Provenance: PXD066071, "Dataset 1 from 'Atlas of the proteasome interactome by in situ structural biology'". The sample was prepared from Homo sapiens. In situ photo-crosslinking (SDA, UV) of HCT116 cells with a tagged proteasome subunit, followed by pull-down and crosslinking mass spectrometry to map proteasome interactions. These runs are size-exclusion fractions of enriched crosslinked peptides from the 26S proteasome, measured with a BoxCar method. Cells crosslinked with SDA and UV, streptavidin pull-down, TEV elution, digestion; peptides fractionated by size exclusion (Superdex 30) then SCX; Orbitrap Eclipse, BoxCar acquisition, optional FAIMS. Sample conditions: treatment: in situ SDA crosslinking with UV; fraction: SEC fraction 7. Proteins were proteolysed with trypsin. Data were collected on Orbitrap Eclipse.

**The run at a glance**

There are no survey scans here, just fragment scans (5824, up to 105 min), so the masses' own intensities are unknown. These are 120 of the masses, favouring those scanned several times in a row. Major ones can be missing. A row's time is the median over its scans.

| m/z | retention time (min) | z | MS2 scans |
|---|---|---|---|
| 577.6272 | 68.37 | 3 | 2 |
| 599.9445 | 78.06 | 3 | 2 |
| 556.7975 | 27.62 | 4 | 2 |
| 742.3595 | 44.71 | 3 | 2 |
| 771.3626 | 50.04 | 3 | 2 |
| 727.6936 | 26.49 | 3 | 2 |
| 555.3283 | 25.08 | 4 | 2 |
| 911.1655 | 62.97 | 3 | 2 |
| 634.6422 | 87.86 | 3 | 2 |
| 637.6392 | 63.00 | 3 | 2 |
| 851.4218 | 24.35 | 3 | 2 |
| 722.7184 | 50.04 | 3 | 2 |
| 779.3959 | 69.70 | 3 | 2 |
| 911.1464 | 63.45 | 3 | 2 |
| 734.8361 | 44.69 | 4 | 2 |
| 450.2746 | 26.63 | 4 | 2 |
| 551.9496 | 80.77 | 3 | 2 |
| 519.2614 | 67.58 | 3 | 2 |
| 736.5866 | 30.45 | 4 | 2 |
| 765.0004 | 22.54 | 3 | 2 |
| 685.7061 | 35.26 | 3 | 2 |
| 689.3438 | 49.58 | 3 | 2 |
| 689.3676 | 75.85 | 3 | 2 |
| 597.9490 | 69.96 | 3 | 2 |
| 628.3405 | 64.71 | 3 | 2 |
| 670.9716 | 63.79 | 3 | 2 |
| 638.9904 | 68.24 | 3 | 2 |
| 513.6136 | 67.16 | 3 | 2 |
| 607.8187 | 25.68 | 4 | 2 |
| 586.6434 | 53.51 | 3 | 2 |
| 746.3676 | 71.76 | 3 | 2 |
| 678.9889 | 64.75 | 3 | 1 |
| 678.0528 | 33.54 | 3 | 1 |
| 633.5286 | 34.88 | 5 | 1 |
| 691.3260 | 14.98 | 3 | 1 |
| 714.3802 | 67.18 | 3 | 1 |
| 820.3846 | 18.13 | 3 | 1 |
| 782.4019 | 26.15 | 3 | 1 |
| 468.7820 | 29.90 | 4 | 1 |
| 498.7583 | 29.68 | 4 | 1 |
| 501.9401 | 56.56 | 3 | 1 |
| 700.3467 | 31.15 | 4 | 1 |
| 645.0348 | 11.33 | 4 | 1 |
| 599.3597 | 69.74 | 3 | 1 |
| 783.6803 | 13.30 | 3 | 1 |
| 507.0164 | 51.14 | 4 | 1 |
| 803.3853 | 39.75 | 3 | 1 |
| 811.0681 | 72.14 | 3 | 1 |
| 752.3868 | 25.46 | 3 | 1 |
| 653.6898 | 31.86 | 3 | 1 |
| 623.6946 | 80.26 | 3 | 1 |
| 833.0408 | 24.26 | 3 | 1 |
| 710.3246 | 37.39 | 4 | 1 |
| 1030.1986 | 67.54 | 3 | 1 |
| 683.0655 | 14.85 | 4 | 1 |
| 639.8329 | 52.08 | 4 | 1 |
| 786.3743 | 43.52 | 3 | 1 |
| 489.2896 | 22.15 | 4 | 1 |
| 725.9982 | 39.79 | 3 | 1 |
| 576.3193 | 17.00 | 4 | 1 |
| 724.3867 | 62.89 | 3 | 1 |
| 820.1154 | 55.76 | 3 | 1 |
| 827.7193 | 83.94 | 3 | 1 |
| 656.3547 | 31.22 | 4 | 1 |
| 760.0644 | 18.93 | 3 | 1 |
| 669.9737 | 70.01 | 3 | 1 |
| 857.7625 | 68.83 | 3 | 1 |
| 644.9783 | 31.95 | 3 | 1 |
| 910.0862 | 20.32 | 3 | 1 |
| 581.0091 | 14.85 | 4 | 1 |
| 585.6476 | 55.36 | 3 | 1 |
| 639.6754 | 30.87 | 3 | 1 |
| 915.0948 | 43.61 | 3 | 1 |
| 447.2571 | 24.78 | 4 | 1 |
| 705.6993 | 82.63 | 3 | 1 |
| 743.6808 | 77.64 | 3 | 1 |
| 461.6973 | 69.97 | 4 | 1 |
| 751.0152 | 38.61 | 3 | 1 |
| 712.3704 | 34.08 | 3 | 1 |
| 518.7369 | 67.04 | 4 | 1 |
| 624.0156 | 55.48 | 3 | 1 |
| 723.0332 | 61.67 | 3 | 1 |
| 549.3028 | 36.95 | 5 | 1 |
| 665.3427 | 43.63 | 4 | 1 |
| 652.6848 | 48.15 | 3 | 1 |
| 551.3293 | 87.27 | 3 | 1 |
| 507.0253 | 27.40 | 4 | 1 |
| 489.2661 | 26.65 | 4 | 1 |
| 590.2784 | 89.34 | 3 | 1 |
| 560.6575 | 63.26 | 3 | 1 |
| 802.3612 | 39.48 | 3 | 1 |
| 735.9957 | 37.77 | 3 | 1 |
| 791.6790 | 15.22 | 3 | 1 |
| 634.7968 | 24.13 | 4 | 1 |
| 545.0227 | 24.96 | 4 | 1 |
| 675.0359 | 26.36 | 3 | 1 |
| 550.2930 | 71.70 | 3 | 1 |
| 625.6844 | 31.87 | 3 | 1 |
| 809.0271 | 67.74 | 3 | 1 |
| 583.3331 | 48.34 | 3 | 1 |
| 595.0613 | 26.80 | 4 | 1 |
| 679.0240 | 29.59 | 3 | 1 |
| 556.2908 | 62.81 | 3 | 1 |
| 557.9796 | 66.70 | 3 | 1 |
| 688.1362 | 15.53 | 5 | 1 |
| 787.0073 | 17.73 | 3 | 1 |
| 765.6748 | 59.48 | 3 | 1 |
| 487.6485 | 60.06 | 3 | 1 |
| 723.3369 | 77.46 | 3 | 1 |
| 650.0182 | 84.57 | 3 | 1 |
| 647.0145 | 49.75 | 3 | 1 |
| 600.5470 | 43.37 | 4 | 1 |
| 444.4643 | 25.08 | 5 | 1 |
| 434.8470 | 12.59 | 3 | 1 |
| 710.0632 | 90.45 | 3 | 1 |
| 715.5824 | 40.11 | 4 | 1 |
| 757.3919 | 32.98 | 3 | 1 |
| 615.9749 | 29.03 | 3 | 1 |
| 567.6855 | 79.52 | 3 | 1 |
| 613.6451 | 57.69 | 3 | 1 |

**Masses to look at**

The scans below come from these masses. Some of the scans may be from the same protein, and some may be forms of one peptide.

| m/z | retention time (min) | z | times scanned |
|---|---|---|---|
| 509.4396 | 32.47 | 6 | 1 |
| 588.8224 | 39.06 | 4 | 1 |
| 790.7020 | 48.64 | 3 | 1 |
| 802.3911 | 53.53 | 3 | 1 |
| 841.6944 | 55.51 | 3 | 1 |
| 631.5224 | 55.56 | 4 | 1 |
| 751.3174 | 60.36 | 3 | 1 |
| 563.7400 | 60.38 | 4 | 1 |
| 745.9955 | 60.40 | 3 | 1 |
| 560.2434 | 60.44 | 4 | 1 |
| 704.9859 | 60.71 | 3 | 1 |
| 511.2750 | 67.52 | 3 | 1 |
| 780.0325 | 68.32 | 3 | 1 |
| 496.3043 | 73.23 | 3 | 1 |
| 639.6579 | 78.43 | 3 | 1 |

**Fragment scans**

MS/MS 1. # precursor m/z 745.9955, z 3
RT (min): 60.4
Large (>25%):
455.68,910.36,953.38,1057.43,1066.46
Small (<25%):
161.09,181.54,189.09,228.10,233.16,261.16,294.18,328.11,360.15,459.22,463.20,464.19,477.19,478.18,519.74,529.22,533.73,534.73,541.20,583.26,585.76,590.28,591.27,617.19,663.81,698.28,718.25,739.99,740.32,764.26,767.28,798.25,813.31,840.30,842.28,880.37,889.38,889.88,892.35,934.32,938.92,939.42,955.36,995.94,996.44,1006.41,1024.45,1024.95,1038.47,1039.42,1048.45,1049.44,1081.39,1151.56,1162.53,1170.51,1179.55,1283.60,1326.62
What each peak is: y_2 294.18; y_4 583.26; y_5 698.28; y_6 813.31; y_7 910.36; y_7²⁺ 455.68; y_8 1057.43; y_8²⁺ 529.22; y_9 1170.51; y_9²⁺ 585.76; y_10 1283.60; y_14²⁺ 889.38; y_15²⁺ 938.92; y_16²⁺ 995.94; y_17²⁺ 1024.45; b_2 189.09; b_4 360.15; b_5 459.22; b_8 840.30; b_9 953.38; b_10 1066.46; b_11 1179.55; b_12 1326.62; y_7-H2O 892.35; y_8-H2O 1039.42; b_3-H2O 228.10; b_10-H2O 1048.45; b_10-NH3 1049.44; b_11-NH3 1162.53; a_2 161.09; a_10 1038.47; a_11 1151.56; precursor-H2O³⁺ 739.99; precursor-NH3³⁺ 740.32; int(IF-CO) 233.16; int(IF) 261.16; int(PDD) 328.11; int(PDDC[Carbamidomethyl]E) 617.19; int(PDDC[Carbamidomethyl]EF) 764.26; y_14²⁺ isotope 889.88; y_15²⁺ isotope 939.42; y_16²⁺ isotope 996.44; y_17²⁺ isotope 1024.95
Top candidate: TSGNVEDDLIIFPDDC[Carbamidomethyl]EFK, carrying a sodium ion in place of a proton (+21.982 Da) at an undetermined site (90%)
Protein: Proteasomal ubiquitin receptor ADRM1 (ADRM1, Q16186)

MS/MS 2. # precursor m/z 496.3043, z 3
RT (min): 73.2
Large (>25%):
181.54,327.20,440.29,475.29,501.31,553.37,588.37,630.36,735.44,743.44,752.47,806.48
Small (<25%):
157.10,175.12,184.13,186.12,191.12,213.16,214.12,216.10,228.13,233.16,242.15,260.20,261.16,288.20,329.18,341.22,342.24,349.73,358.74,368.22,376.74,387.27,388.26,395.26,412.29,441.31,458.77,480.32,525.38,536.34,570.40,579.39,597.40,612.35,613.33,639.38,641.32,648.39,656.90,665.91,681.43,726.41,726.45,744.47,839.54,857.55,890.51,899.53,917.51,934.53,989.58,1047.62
What each peak is: y_2 260.20; y_3 388.26; y_4 475.29; y_5 588.37; y_6 735.44; y_6²⁺ 368.22; y_7 806.48; y_8 934.53; y_9 1047.62; b_2 228.13; b_3 327.20; b_4 440.29; b_5 553.37; b_6 681.43; b_7 752.47; b_8 899.53; y_8-NH3 917.51; y_8-H2O²⁺ 458.77; b_5-NH3 536.34; a_4 412.29; a_5 525.38; int(NV-CO) 186.12; int(VL) 213.16; int(NV) 214.12; int(SQ) 216.10; int(FI-CO) 233.16; int(LQ) 242.15; int(FI) 261.16; int(ISQ) 329.18
Top candidate: INVLLQAFISQLK (99%)
Protein: U5 small nuclear ribonucleoprotein 200 kDa helicase (SNRNP200, O75643)

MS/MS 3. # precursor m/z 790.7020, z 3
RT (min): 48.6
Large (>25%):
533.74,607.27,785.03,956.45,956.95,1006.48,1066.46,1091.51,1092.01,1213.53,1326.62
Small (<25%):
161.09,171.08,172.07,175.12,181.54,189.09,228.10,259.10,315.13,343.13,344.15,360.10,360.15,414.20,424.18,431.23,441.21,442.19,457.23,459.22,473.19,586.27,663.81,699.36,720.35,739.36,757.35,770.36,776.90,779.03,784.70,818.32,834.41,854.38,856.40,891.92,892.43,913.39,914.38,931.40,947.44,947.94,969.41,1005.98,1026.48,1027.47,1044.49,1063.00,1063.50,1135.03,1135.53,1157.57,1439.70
Compared with scan 1, the neutral mass is about 134.12 Da heavier. Shared peaks include scan 1's b_2, b_4 and b_5. Shifted by that mass, divided by the ion's charge: that scan's y_14²⁺ to 956.45 (y_15²⁺ here), y_15²⁺ to 1005.98 (y_16²⁺ here), y_16²⁺ to 1063.00 (y_17²⁺ here), y_17²⁺ to 1091.51 (y_18²⁺ here).
What each peak is: y_1 175.12; y_5 739.36; y_6 854.38; y_7 969.41; y_8 1066.46; y_8²⁺ 533.74; y_9 1213.53; y_9²⁺ 607.27; y_10 1326.62; y_10²⁺ 663.81; y_11 1439.70; y_11²⁺ 720.35; y_12²⁺ 776.90; y_13²⁺ 834.41; y_14²⁺ 891.92; y_15²⁺ 956.45; y_16²⁺ 1005.98; y_17²⁺ 1063.00; y_18²⁺ 1091.51; y_19²⁺ 1135.03; b_2 189.09; b_4 360.15; b_5 459.22; b_8 818.32; b_9 931.40; b_10 1044.49; b_11 1157.57; y_15-H2O²⁺ 947.44; b_2-H2O 171.08; b_3-H2O 228.10; b_4-NH3 343.13; b_5-H2O 441.21; b_5-NH3 442.19; b_9-H2O 913.39; b_9-NH3 914.38; b_10-H2O 1026.48; b_10-NH3 1027.47; a_2 161.09; a_5 431.23; precursor-H2O³⁺ 784.70; precursor-NH3³⁺ 785.03; int(GN) 172.07; int(SGN) 259.10; int(VED) 344.15; int(EDD) 360.10; int(DDLI) 457.23; int(EDDL) 473.19; y_14²⁺ isotope 892.43; y_15-H2O²⁺ isotope 947.94; y_15²⁺ isotope 956.95; y_16²⁺ isotope 1006.48; y_17²⁺ isotope 1063.50; y_18²⁺ isotope 1092.01; y_19²⁺ isotope 1135.53
Top candidate: TSGNVEDDLIIFPDDC[Carbamidomethyl]EFKR (99%)
Protein: Proteasomal ubiquitin receptor ADRM1 (ADRM1, Q16186)

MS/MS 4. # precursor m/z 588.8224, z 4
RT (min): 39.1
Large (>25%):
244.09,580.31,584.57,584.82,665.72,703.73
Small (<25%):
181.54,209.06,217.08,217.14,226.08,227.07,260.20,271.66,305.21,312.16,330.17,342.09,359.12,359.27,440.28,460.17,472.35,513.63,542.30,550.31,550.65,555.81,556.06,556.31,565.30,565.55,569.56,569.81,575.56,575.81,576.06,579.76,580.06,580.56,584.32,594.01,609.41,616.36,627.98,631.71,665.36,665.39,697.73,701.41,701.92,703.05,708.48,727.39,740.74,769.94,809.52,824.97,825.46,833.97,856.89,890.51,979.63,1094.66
What each peak is: y_2 260.20; y_3 359.27; y_4 472.35; y_5 609.41; y_5²⁺ 305.21; y_6 708.48; y_7 809.52; y_9 979.63; y_10 1094.66; y_11²⁺ 616.36; y_13²⁺ 701.41; y_14²⁺ 769.94; y_14³⁺ 513.63; y_15²⁺ 833.97; y_15³⁺ 556.31; y_16²⁺ 890.51; y_16³⁺ 594.01; y_17³⁺ 631.71; y_18³⁺ 665.39; y_19³⁺ 703.73; b_2 244.09; b_3 359.12; b_4 460.17; y_15-H2O²⁺ 824.97; y_15-NH3²⁺ 825.46; b_2-H2O 226.08; b_2-NH3 227.07; b_3-NH3 342.09; precursor-H2O⁴⁺ 584.32; precursor-NH3⁴⁺ 584.57; int(DT) 217.08; int(DTL-H2O) 312.16; int(DTL) 330.17; precursor-NH3⁴⁺ isotope 584.82; y_18³⁺ isotope 665.72; y_13²⁺ isotope 701.92
Top candidate: DQDTLIQHGIHDGLTVHLVIK (99%)
Protein: Ubiquilin-2 (UBQLN2, Q9UHD9)

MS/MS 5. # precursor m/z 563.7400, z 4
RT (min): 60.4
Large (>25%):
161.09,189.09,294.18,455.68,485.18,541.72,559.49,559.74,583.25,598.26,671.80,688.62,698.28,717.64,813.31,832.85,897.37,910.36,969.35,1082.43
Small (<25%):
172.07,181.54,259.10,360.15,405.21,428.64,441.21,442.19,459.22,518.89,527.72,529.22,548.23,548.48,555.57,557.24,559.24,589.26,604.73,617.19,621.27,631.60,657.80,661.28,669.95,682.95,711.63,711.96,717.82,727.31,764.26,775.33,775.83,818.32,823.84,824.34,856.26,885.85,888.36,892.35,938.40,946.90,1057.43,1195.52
Relative to scan 1, this peptide measures about 15.97 Da heavier. Recurring here: that scan's y_2, y_4, y_5, y_6, y_7, y_7²⁺, y_8 and y_8²⁺. Moved by the same mass, divided by the ion's charge: scan 1's b_8 to 856.26, b_9 to 969.35, b_10 to 1082.43, b_11 to 1195.52, y_14²⁺ to 897.37.
What each peak is: y_2 294.18; y_4 583.25; y_5 698.28; y_6 813.31; y_7 910.36; y_7²⁺ 455.68; y_8 1057.43; y_8²⁺ 529.22; y_12²⁺ 775.33; y_13²⁺ 832.85; y_14²⁺ 897.37; y_15²⁺ 946.90; b_2 189.09; b_4 360.15; b_5 459.22; b_8 856.26; b_9 969.35; b_10 1082.43; b_11 1195.52; y_3-H2O 405.21; y_7-H2O 892.35; y_13-H2O²⁺ 823.84; y_13-NH3²⁺ 824.34; y_14-H2O²⁺ 888.36; b_5-H2O 441.21; b_5-NH3 442.19; a_2 161.09; precursor-H2O⁴⁺ 559.24; precursor-NH3⁴⁺ 559.49; int(GN) 172.07; int(SGN) 259.10; int(PDDC[Carbamidomethyl]E) 617.19; int(PDDC[Carbamidomethyl]EF) 764.26; precursor-NH3⁴⁺ isotope 559.74; y_12²⁺ isotope 775.83
Top candidate: TSGNVEDDLIIFPDDC[Carbamidomethyl]EFK, carrying a calcium ion in place of two protons (+37.947 Da) at an undetermined site (90%)
Protein: Proteasomal ubiquitin receptor ADRM1 (ADRM1, Q16186)

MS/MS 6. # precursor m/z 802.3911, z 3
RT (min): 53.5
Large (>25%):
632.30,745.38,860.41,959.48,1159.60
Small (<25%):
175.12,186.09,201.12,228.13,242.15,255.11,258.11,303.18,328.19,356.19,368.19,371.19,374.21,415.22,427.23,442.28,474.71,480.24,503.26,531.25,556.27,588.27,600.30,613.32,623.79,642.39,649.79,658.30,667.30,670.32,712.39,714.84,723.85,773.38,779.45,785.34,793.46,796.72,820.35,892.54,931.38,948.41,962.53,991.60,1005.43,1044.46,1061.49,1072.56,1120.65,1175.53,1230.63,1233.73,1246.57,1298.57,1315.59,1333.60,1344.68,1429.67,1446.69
What each peak is: y_1 175.12; y_2 303.18; y_3 374.21; y_4 503.26; y_5 632.30; y_6 745.38; y_7 860.41; y_8 959.48; y_8²⁺ 480.24; y_9 1072.56; y_10 1159.60; y_11 1230.63; y_12 1344.68; b_2 242.15; b_3 356.19; b_4 427.23; b_5 556.27; b_6 670.32; b_7 785.34; b_8 948.41; b_9 1061.49; b_10 1175.53; b_11 1246.57; b_12 1333.60; b_13 1446.69; b_8-NH3 931.38; b_9-NH3 1044.46; b_12-H2O 1315.59; b_13-NH3 1429.67; precursor-NH3³⁺ 796.72; int(NA) 186.09; int(SL) 201.12; int(IN) 228.13; int(LVD) 328.19; int(SLVD) 415.22
Top candidate: LQNAENDYINASLVDIEEAQR (99%)
Protein: Tyrosine-protein phosphatase non-receptor type 2 (PTPN2, P17706)

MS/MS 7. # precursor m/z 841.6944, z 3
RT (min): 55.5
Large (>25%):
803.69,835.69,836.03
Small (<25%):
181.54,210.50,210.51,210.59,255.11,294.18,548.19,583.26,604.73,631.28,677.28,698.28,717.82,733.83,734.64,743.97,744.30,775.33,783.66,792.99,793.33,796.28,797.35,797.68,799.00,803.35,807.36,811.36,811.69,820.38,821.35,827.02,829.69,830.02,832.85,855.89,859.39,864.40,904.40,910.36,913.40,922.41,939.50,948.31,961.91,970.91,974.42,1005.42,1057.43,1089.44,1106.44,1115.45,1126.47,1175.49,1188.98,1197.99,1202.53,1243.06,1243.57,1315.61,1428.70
What each peak is: none
Top candidate: no reliable match

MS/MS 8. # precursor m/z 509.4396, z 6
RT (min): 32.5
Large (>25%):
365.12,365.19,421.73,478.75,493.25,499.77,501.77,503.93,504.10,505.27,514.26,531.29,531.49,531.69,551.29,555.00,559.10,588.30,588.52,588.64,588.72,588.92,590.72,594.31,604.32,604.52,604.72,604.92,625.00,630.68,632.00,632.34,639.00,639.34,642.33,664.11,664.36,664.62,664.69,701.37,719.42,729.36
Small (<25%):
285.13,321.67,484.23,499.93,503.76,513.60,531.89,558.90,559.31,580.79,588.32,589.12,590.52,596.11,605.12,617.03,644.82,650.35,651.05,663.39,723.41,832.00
What each peak is: y_4 505.27; y_5 642.33; y_5²⁺ 321.67; y_6 729.36; y_6²⁺ 365.19; y_7²⁺ 421.73; y_8²⁺ 478.75; y_10²⁺ 580.79; y_11²⁺ 644.82; y_12²⁺ 701.37; y_13³⁺ 513.60; y_14³⁺ 551.29; y_15³⁺ 594.31; y_16³⁺ 632.00; b_9²⁺ 531.29; b_17³⁺ 650.35; int(PNVRPV) 663.39; y_16³⁺ isotope 632.34
Top candidate: NFHPNVRPVPLELHIQGFNISHTQTR (99%)
Protein: U5 small nuclear ribonucleoprotein 200 kDa helicase (SNRNP200, O75643)

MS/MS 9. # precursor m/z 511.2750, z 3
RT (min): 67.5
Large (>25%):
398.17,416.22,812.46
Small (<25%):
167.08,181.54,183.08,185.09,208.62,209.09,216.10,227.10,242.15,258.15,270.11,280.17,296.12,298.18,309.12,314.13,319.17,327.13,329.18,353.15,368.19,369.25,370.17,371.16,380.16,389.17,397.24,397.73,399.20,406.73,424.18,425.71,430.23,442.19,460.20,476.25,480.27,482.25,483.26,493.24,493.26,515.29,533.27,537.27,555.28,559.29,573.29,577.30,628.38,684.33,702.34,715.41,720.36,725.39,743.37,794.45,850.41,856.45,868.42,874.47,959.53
What each peak is: y_3 319.17; y_4 416.22; y_4²⁺ 208.62; y_5 515.29; y_5²⁺ 258.15; y_6 628.38; y_7 715.41; y_8 812.46; y_8²⁺ 406.73; y_9 959.53; y_9²⁺ 480.27; b_4 389.17; b_5 460.20; b_6 573.29; b_7 720.36; y_4-NH3 399.20; y_8-H2O 794.45; y_8-H2O²⁺ 397.73; b_2-H2O 227.10; b_3-H2O 314.13; b_4-H2O 371.16; b_5-H2O 442.19; b_6-H2O 555.28; b_7-H2O 702.34; int(PS-H2O) 167.08; int(PS) 185.09; int(SGA) 216.10; int(GAL) 242.15; int(PSL-H2O) 280.17; int(PSL) 298.18; int(SGAL) 329.18; int(PSLV) 397.24
Top candidate: [Acetyl]-TTSGALFPSLVPGSR (99%)
Protein: Proteasomal ubiquitin receptor ADRM1 (ADRM1, Q16186)

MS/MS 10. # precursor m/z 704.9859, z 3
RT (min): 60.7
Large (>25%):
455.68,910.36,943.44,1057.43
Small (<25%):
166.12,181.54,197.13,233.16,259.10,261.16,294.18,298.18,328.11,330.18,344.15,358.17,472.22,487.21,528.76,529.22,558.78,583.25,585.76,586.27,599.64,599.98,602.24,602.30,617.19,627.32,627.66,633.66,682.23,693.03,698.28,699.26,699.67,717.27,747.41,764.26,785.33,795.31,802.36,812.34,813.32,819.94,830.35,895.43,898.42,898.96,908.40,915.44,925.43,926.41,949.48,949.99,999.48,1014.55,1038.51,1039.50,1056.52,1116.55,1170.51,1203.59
Relative to scan 1, the neutral mass is about 123.03 Da lighter. Shared peaks include scan 1's y_4, y_5, y_7, y_7²⁺, y_8, y_8²⁺, y_9 and y_9²⁺. Moved by the same mass: that scan's b_8 to 717.27 (b_7 here), b_9 to 830.35 (b_8 here), b_10 to 943.44 (b_9 here), b_11 to 1056.52 (b_10 here), b_12 to 1203.59 (b_11 here).
What each peak is: y_2 294.18; y_4 583.25; y_5 698.28; y_7 910.36; y_7²⁺ 455.68; y_8 1057.43; y_8²⁺ 529.22; y_9 1170.51; y_9²⁺ 585.76; b_3 259.10; b_4 358.17; b_5 487.21; b_6 602.24; b_7 717.27; b_8 830.35; b_9 943.44; b_10 1056.52; b_11 1203.59; b_7-H2O 699.26; b_8-H2O 812.34; b_9-H2O 925.43; b_9-NH3 926.41; b_10-H2O 1038.51; b_10-NH3 1039.50; a_4 330.18; a_8 802.36; a_9 915.44; int(IF-CO) 233.16; int(IF) 261.16; int(PDD) 328.11; int(VED) 344.15; int(PDDC[Carbamidomethyl]E) 617.19; int(PDDC[Carbamidomethyl]EF) 764.26
Top candidate: SGNVEDDLIIFPDDC[Carbamidomethyl]EFK (99%)
Protein: Proteasomal ubiquitin receptor ADRM1 (ADRM1, Q16186)

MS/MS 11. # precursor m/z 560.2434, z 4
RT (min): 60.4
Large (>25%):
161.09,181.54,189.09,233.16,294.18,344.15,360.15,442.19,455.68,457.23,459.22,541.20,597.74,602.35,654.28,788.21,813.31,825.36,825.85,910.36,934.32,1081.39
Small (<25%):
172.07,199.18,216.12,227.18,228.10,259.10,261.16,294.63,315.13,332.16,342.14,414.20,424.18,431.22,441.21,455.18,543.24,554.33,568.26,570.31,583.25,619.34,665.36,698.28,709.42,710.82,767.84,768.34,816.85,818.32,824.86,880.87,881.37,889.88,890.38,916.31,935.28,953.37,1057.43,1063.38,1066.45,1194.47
What each peak is: none
Top candidate: no confident match

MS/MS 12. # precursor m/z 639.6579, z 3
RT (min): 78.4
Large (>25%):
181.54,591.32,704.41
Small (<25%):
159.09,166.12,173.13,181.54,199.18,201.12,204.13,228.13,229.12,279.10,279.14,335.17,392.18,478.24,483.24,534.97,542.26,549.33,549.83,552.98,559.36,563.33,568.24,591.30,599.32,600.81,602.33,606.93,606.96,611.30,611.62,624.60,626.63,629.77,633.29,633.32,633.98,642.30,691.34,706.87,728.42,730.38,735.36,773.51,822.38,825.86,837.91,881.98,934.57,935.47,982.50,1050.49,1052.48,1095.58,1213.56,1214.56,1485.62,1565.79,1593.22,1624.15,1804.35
What each peak is: y_2 204.13; y_3 335.17; y_6 691.34; y_7 822.38; y_8 935.47; y_9 1050.49; y_10 1213.56; b_4 478.24; b_5 591.32; b_6 704.41; b_8 982.50; b_9 1095.58; b_12²⁺ 735.36; b_8-NH3²⁺ 483.24; a_5 563.33; precursor-NH3³⁺ 633.98; int(IYD) 392.18; y_10 isotope 1214.56
Top candidate: RSSFIIYDIMNELMGK (99%)
Protein: Small ribosomal subunit protein mS39 (PTCD3, Q96EY7)

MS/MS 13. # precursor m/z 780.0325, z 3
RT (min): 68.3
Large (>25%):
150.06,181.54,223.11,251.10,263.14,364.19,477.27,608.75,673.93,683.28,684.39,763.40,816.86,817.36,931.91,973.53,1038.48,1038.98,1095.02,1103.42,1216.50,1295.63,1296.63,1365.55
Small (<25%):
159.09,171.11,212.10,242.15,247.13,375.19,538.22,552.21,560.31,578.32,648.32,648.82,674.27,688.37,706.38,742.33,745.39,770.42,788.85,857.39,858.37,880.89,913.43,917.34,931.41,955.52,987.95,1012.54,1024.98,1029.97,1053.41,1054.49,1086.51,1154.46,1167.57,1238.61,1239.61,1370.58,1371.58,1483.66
What each peak is: y_1 150.06; y_2 263.14; y_7 1053.41; y_8 1154.46; y_10 1365.55; y_10²⁺ 683.28; y_13²⁺ 816.86; y_14²⁺ 880.89; y_15²⁺ 931.41; y_16²⁺ 987.95; b_2 251.10; b_3 364.19; b_4 477.27; b_5 578.32; b_6 706.38; b_7 763.40; b_9 973.53; b_17²⁺ 1038.48; b_18²⁺ 1095.02; y_10-H2O²⁺ 674.27; b_5-H2O 560.31; b_6-H2O 688.37; b_7-H2O 745.39; b_9-H2O 955.52; b_17-NH3²⁺ 1029.97; b_18-NH3²⁺ 1086.51; a_2 223.11; int(PN) 212.10; W immonium 159.09; y_13²⁺ isotope 817.36; y_15²⁺ isotope 931.91; b_17²⁺ isotope 1038.98
Top candidate: SYILTQGPLPNTC[Carbamidomethyl]C[Carbamidomethyl]HFWLM (99%)
Protein: Tyrosine-protein phosphatase non-receptor type 2 (PTPN2, P17706)

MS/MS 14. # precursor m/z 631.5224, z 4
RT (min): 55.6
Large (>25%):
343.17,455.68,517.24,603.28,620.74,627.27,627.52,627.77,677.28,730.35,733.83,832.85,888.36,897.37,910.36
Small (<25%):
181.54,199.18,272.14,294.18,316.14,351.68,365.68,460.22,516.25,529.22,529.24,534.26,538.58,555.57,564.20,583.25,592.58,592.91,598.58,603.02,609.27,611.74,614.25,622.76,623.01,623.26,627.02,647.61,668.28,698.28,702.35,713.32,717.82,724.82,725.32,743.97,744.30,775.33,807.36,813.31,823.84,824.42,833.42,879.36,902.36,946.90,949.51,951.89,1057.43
Relative to scan 5, this peptide measures about 271.13 Da heavier. Shared peaks include scan 5's y_6, y_7, y_7²⁺, y_8, y_8²⁺, y_13²⁺, y_14²⁺ and y_15²⁺. Moved by the same mass: that scan's b_2 to 460.22 (b_4 here), b_5 to 730.35 (b_7 here).
What each peak is: y_2 294.18; y_4 583.25; y_5 698.28; y_6 813.31; y_7 910.36; y_7²⁺ 455.68; y_8 1057.43; y_8²⁺ 529.22; y_13²⁺ 832.85; y_14²⁺ 897.37; y_15²⁺ 946.90; b_2 272.14; b_4 460.22; b_5 517.24; b_6²⁺ 316.14; b_7 730.35; b_7²⁺ 365.68; b_10²⁺ 564.20; b_11²⁺ 620.74; b_12²⁺ 677.28; b_13²⁺ 733.83; b_14²⁺ 807.36; y_13-H2O²⁺ 823.84; y_14-H2O²⁺ 888.36; b_6-NH3 614.25; b_7-NH3 713.32; b_11-H2O²⁺ 611.74; b_12-H2O²⁺ 668.28; b_13-H2O²⁺ 724.82; b_13-NH3²⁺ 725.32; a_7 702.35; precursor-H2O⁴⁺ 627.02; precursor-NH3⁴⁺ 627.27; precursor-NH3⁴⁺ isotope 627.52; precursor-NH3⁴⁺ 2nd isotope 627.77
Top candidate: DRTSGNVEDDLIIFPDDC[Carbamidomethyl]EFK and a calcium ion in place of two protons (+37.947 Da), position not fixed by the fragments (90%)
Protein: Proteasomal ubiquitin receptor ADRM1 (ADRM1, Q16186)

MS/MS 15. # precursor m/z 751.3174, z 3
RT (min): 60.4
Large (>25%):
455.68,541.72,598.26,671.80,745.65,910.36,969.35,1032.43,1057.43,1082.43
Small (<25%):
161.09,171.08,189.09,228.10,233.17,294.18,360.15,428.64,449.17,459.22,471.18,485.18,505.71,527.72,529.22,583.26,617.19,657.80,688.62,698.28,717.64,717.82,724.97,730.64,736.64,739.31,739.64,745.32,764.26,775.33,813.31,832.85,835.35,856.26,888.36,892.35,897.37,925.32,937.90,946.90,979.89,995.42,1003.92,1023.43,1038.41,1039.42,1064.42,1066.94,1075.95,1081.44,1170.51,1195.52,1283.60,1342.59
Same neutral mass as scan 5, at another charge and at about the same time. A modification may sit on another residue here, which would move the fragments between the two sites. Recurring here: that scan's y_6, y_7, y_7²⁺, y_8, y_8²⁺, y_13²⁺, y_14²⁺ and y_15²⁺.
What each peak is: y_2 294.18; y_4 583.26; y_5 698.28; y_6 813.31; y_7 910.36; y_7²⁺ 455.68; y_8 1057.43; y_8²⁺ 529.22; y_9 1170.51; y_10 1283.60; y_13²⁺ 832.85; y_14²⁺ 897.37; y_15²⁺ 946.90; y_16²⁺ 1003.92; y_17²⁺ 1032.43; y_17³⁺ 688.62; y_18²⁺ 1075.95; y_18³⁺ 717.64; b_2 189.09; b_4 360.15; b_5 459.22; b_8 856.26; b_9 969.35; b_10 1082.43; b_11 1195.52; b_12 1342.59; y_7-H2O 892.35; y_8-H2O 1039.42; y_14-H2O²⁺ 888.36; y_15-H2O²⁺ 937.90; y_16-NH3²⁺ 995.42; y_17-H2O²⁺ 1023.43; y_18-H2O²⁺ 1066.94; b_2-H2O 171.08; b_3-H2O 228.10; b_10-H2O 1064.42; a_2 161.09; precursor-H2O³⁺ 745.32; precursor-NH3³⁺ 745.65; int(PDDC[Carbamidomethyl]E) 617.19; int(PDDC[Carbamidomethyl]EF) 764.26
Top candidate: TSGNVEDDLIIFPDDC[Carbamidomethyl]EFK with a calcium ion in place of two protons (+37.947 Da) (unlocalised) (90%)
Protein: Proteasomal ubiquitin receptor ADRM1 (ADRM1, Q16186)

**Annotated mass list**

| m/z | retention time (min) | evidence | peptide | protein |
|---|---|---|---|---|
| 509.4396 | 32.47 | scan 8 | NFHPNVRPVPLELHIQGFNISHTQTR | SNRNP200 |
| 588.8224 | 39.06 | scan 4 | DQDTLIQHGIHDGLTVHLVIK | UBQLN2 |
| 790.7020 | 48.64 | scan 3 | TSGNVEDDLIIFPDDC[Carbamidomethyl]EFKR | ADRM1 |
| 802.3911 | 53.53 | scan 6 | LQNAENDYINASLVDIEEAQR | PTPN2 |
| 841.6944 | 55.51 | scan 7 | no label | - |
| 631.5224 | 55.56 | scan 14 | DRTSGNVEDDLIIFPDDC[Carbamidomethyl]EFK, carrying a calcium ion in place of two protons (+37.947 Da) at an undetermined site | ADRM1 |
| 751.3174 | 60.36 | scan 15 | TSGNVEDDLIIFPDDC[Carbamidomethyl]EFK + a calcium ion in place of two protons (+37.947 Da) (site open) | ADRM1 |
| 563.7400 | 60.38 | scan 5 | TSGNVEDDLIIFPDDC[Carbamidomethyl]EFK, carrying a calcium ion in place of two protons (+37.947 Da) at an undetermined site | ADRM1 |
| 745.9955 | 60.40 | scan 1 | TSGNVEDDLIIFPDDC[Carbamidomethyl]EFK and a sodium ion in place of a proton (+21.982 Da), position not fixed by the fragments | ADRM1 |
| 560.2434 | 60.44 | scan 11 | no label | - |
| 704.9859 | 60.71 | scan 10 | SGNVEDDLIIFPDDC[Carbamidomethyl]EFK | ADRM1 |
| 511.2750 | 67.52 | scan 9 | [Acetyl]-TTSGALFPSLVPGSR | ADRM1 |
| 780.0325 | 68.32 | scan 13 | SYILTQGPLPNTC[Carbamidomethyl]C[Carbamidomethyl]HFWLM | PTPN2 |
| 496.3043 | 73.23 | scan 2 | INVLLQAFISQLK | SNRNP200 |
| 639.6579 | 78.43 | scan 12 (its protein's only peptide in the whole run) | RSSFIIYDIMNELMGK | PTCD3 (rests on one peptide) |

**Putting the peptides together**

- Scans 1, 3, 5, 9, 10, 14 and 15: 5 peptides of Proteasomal ubiquitin receptor ADRM1 (ADRM1, Q16186). These scans cover residues 2-16 and 63-84 of its 407 residues.
- Scans 2 and 8: 2 peptides of U5 small nuclear ribonucleoprotein 200 kDa helicase (SNRNP200, O75643). These scans cover residues 1059-1071 and 1513-1538 of its 2136 residues.
- Scans 6 and 13: 2 peptides of Tyrosine-protein phosphatase non-receptor type 2 (PTPN2, P17706). These scans cover residues 61-100 of its 415 residues.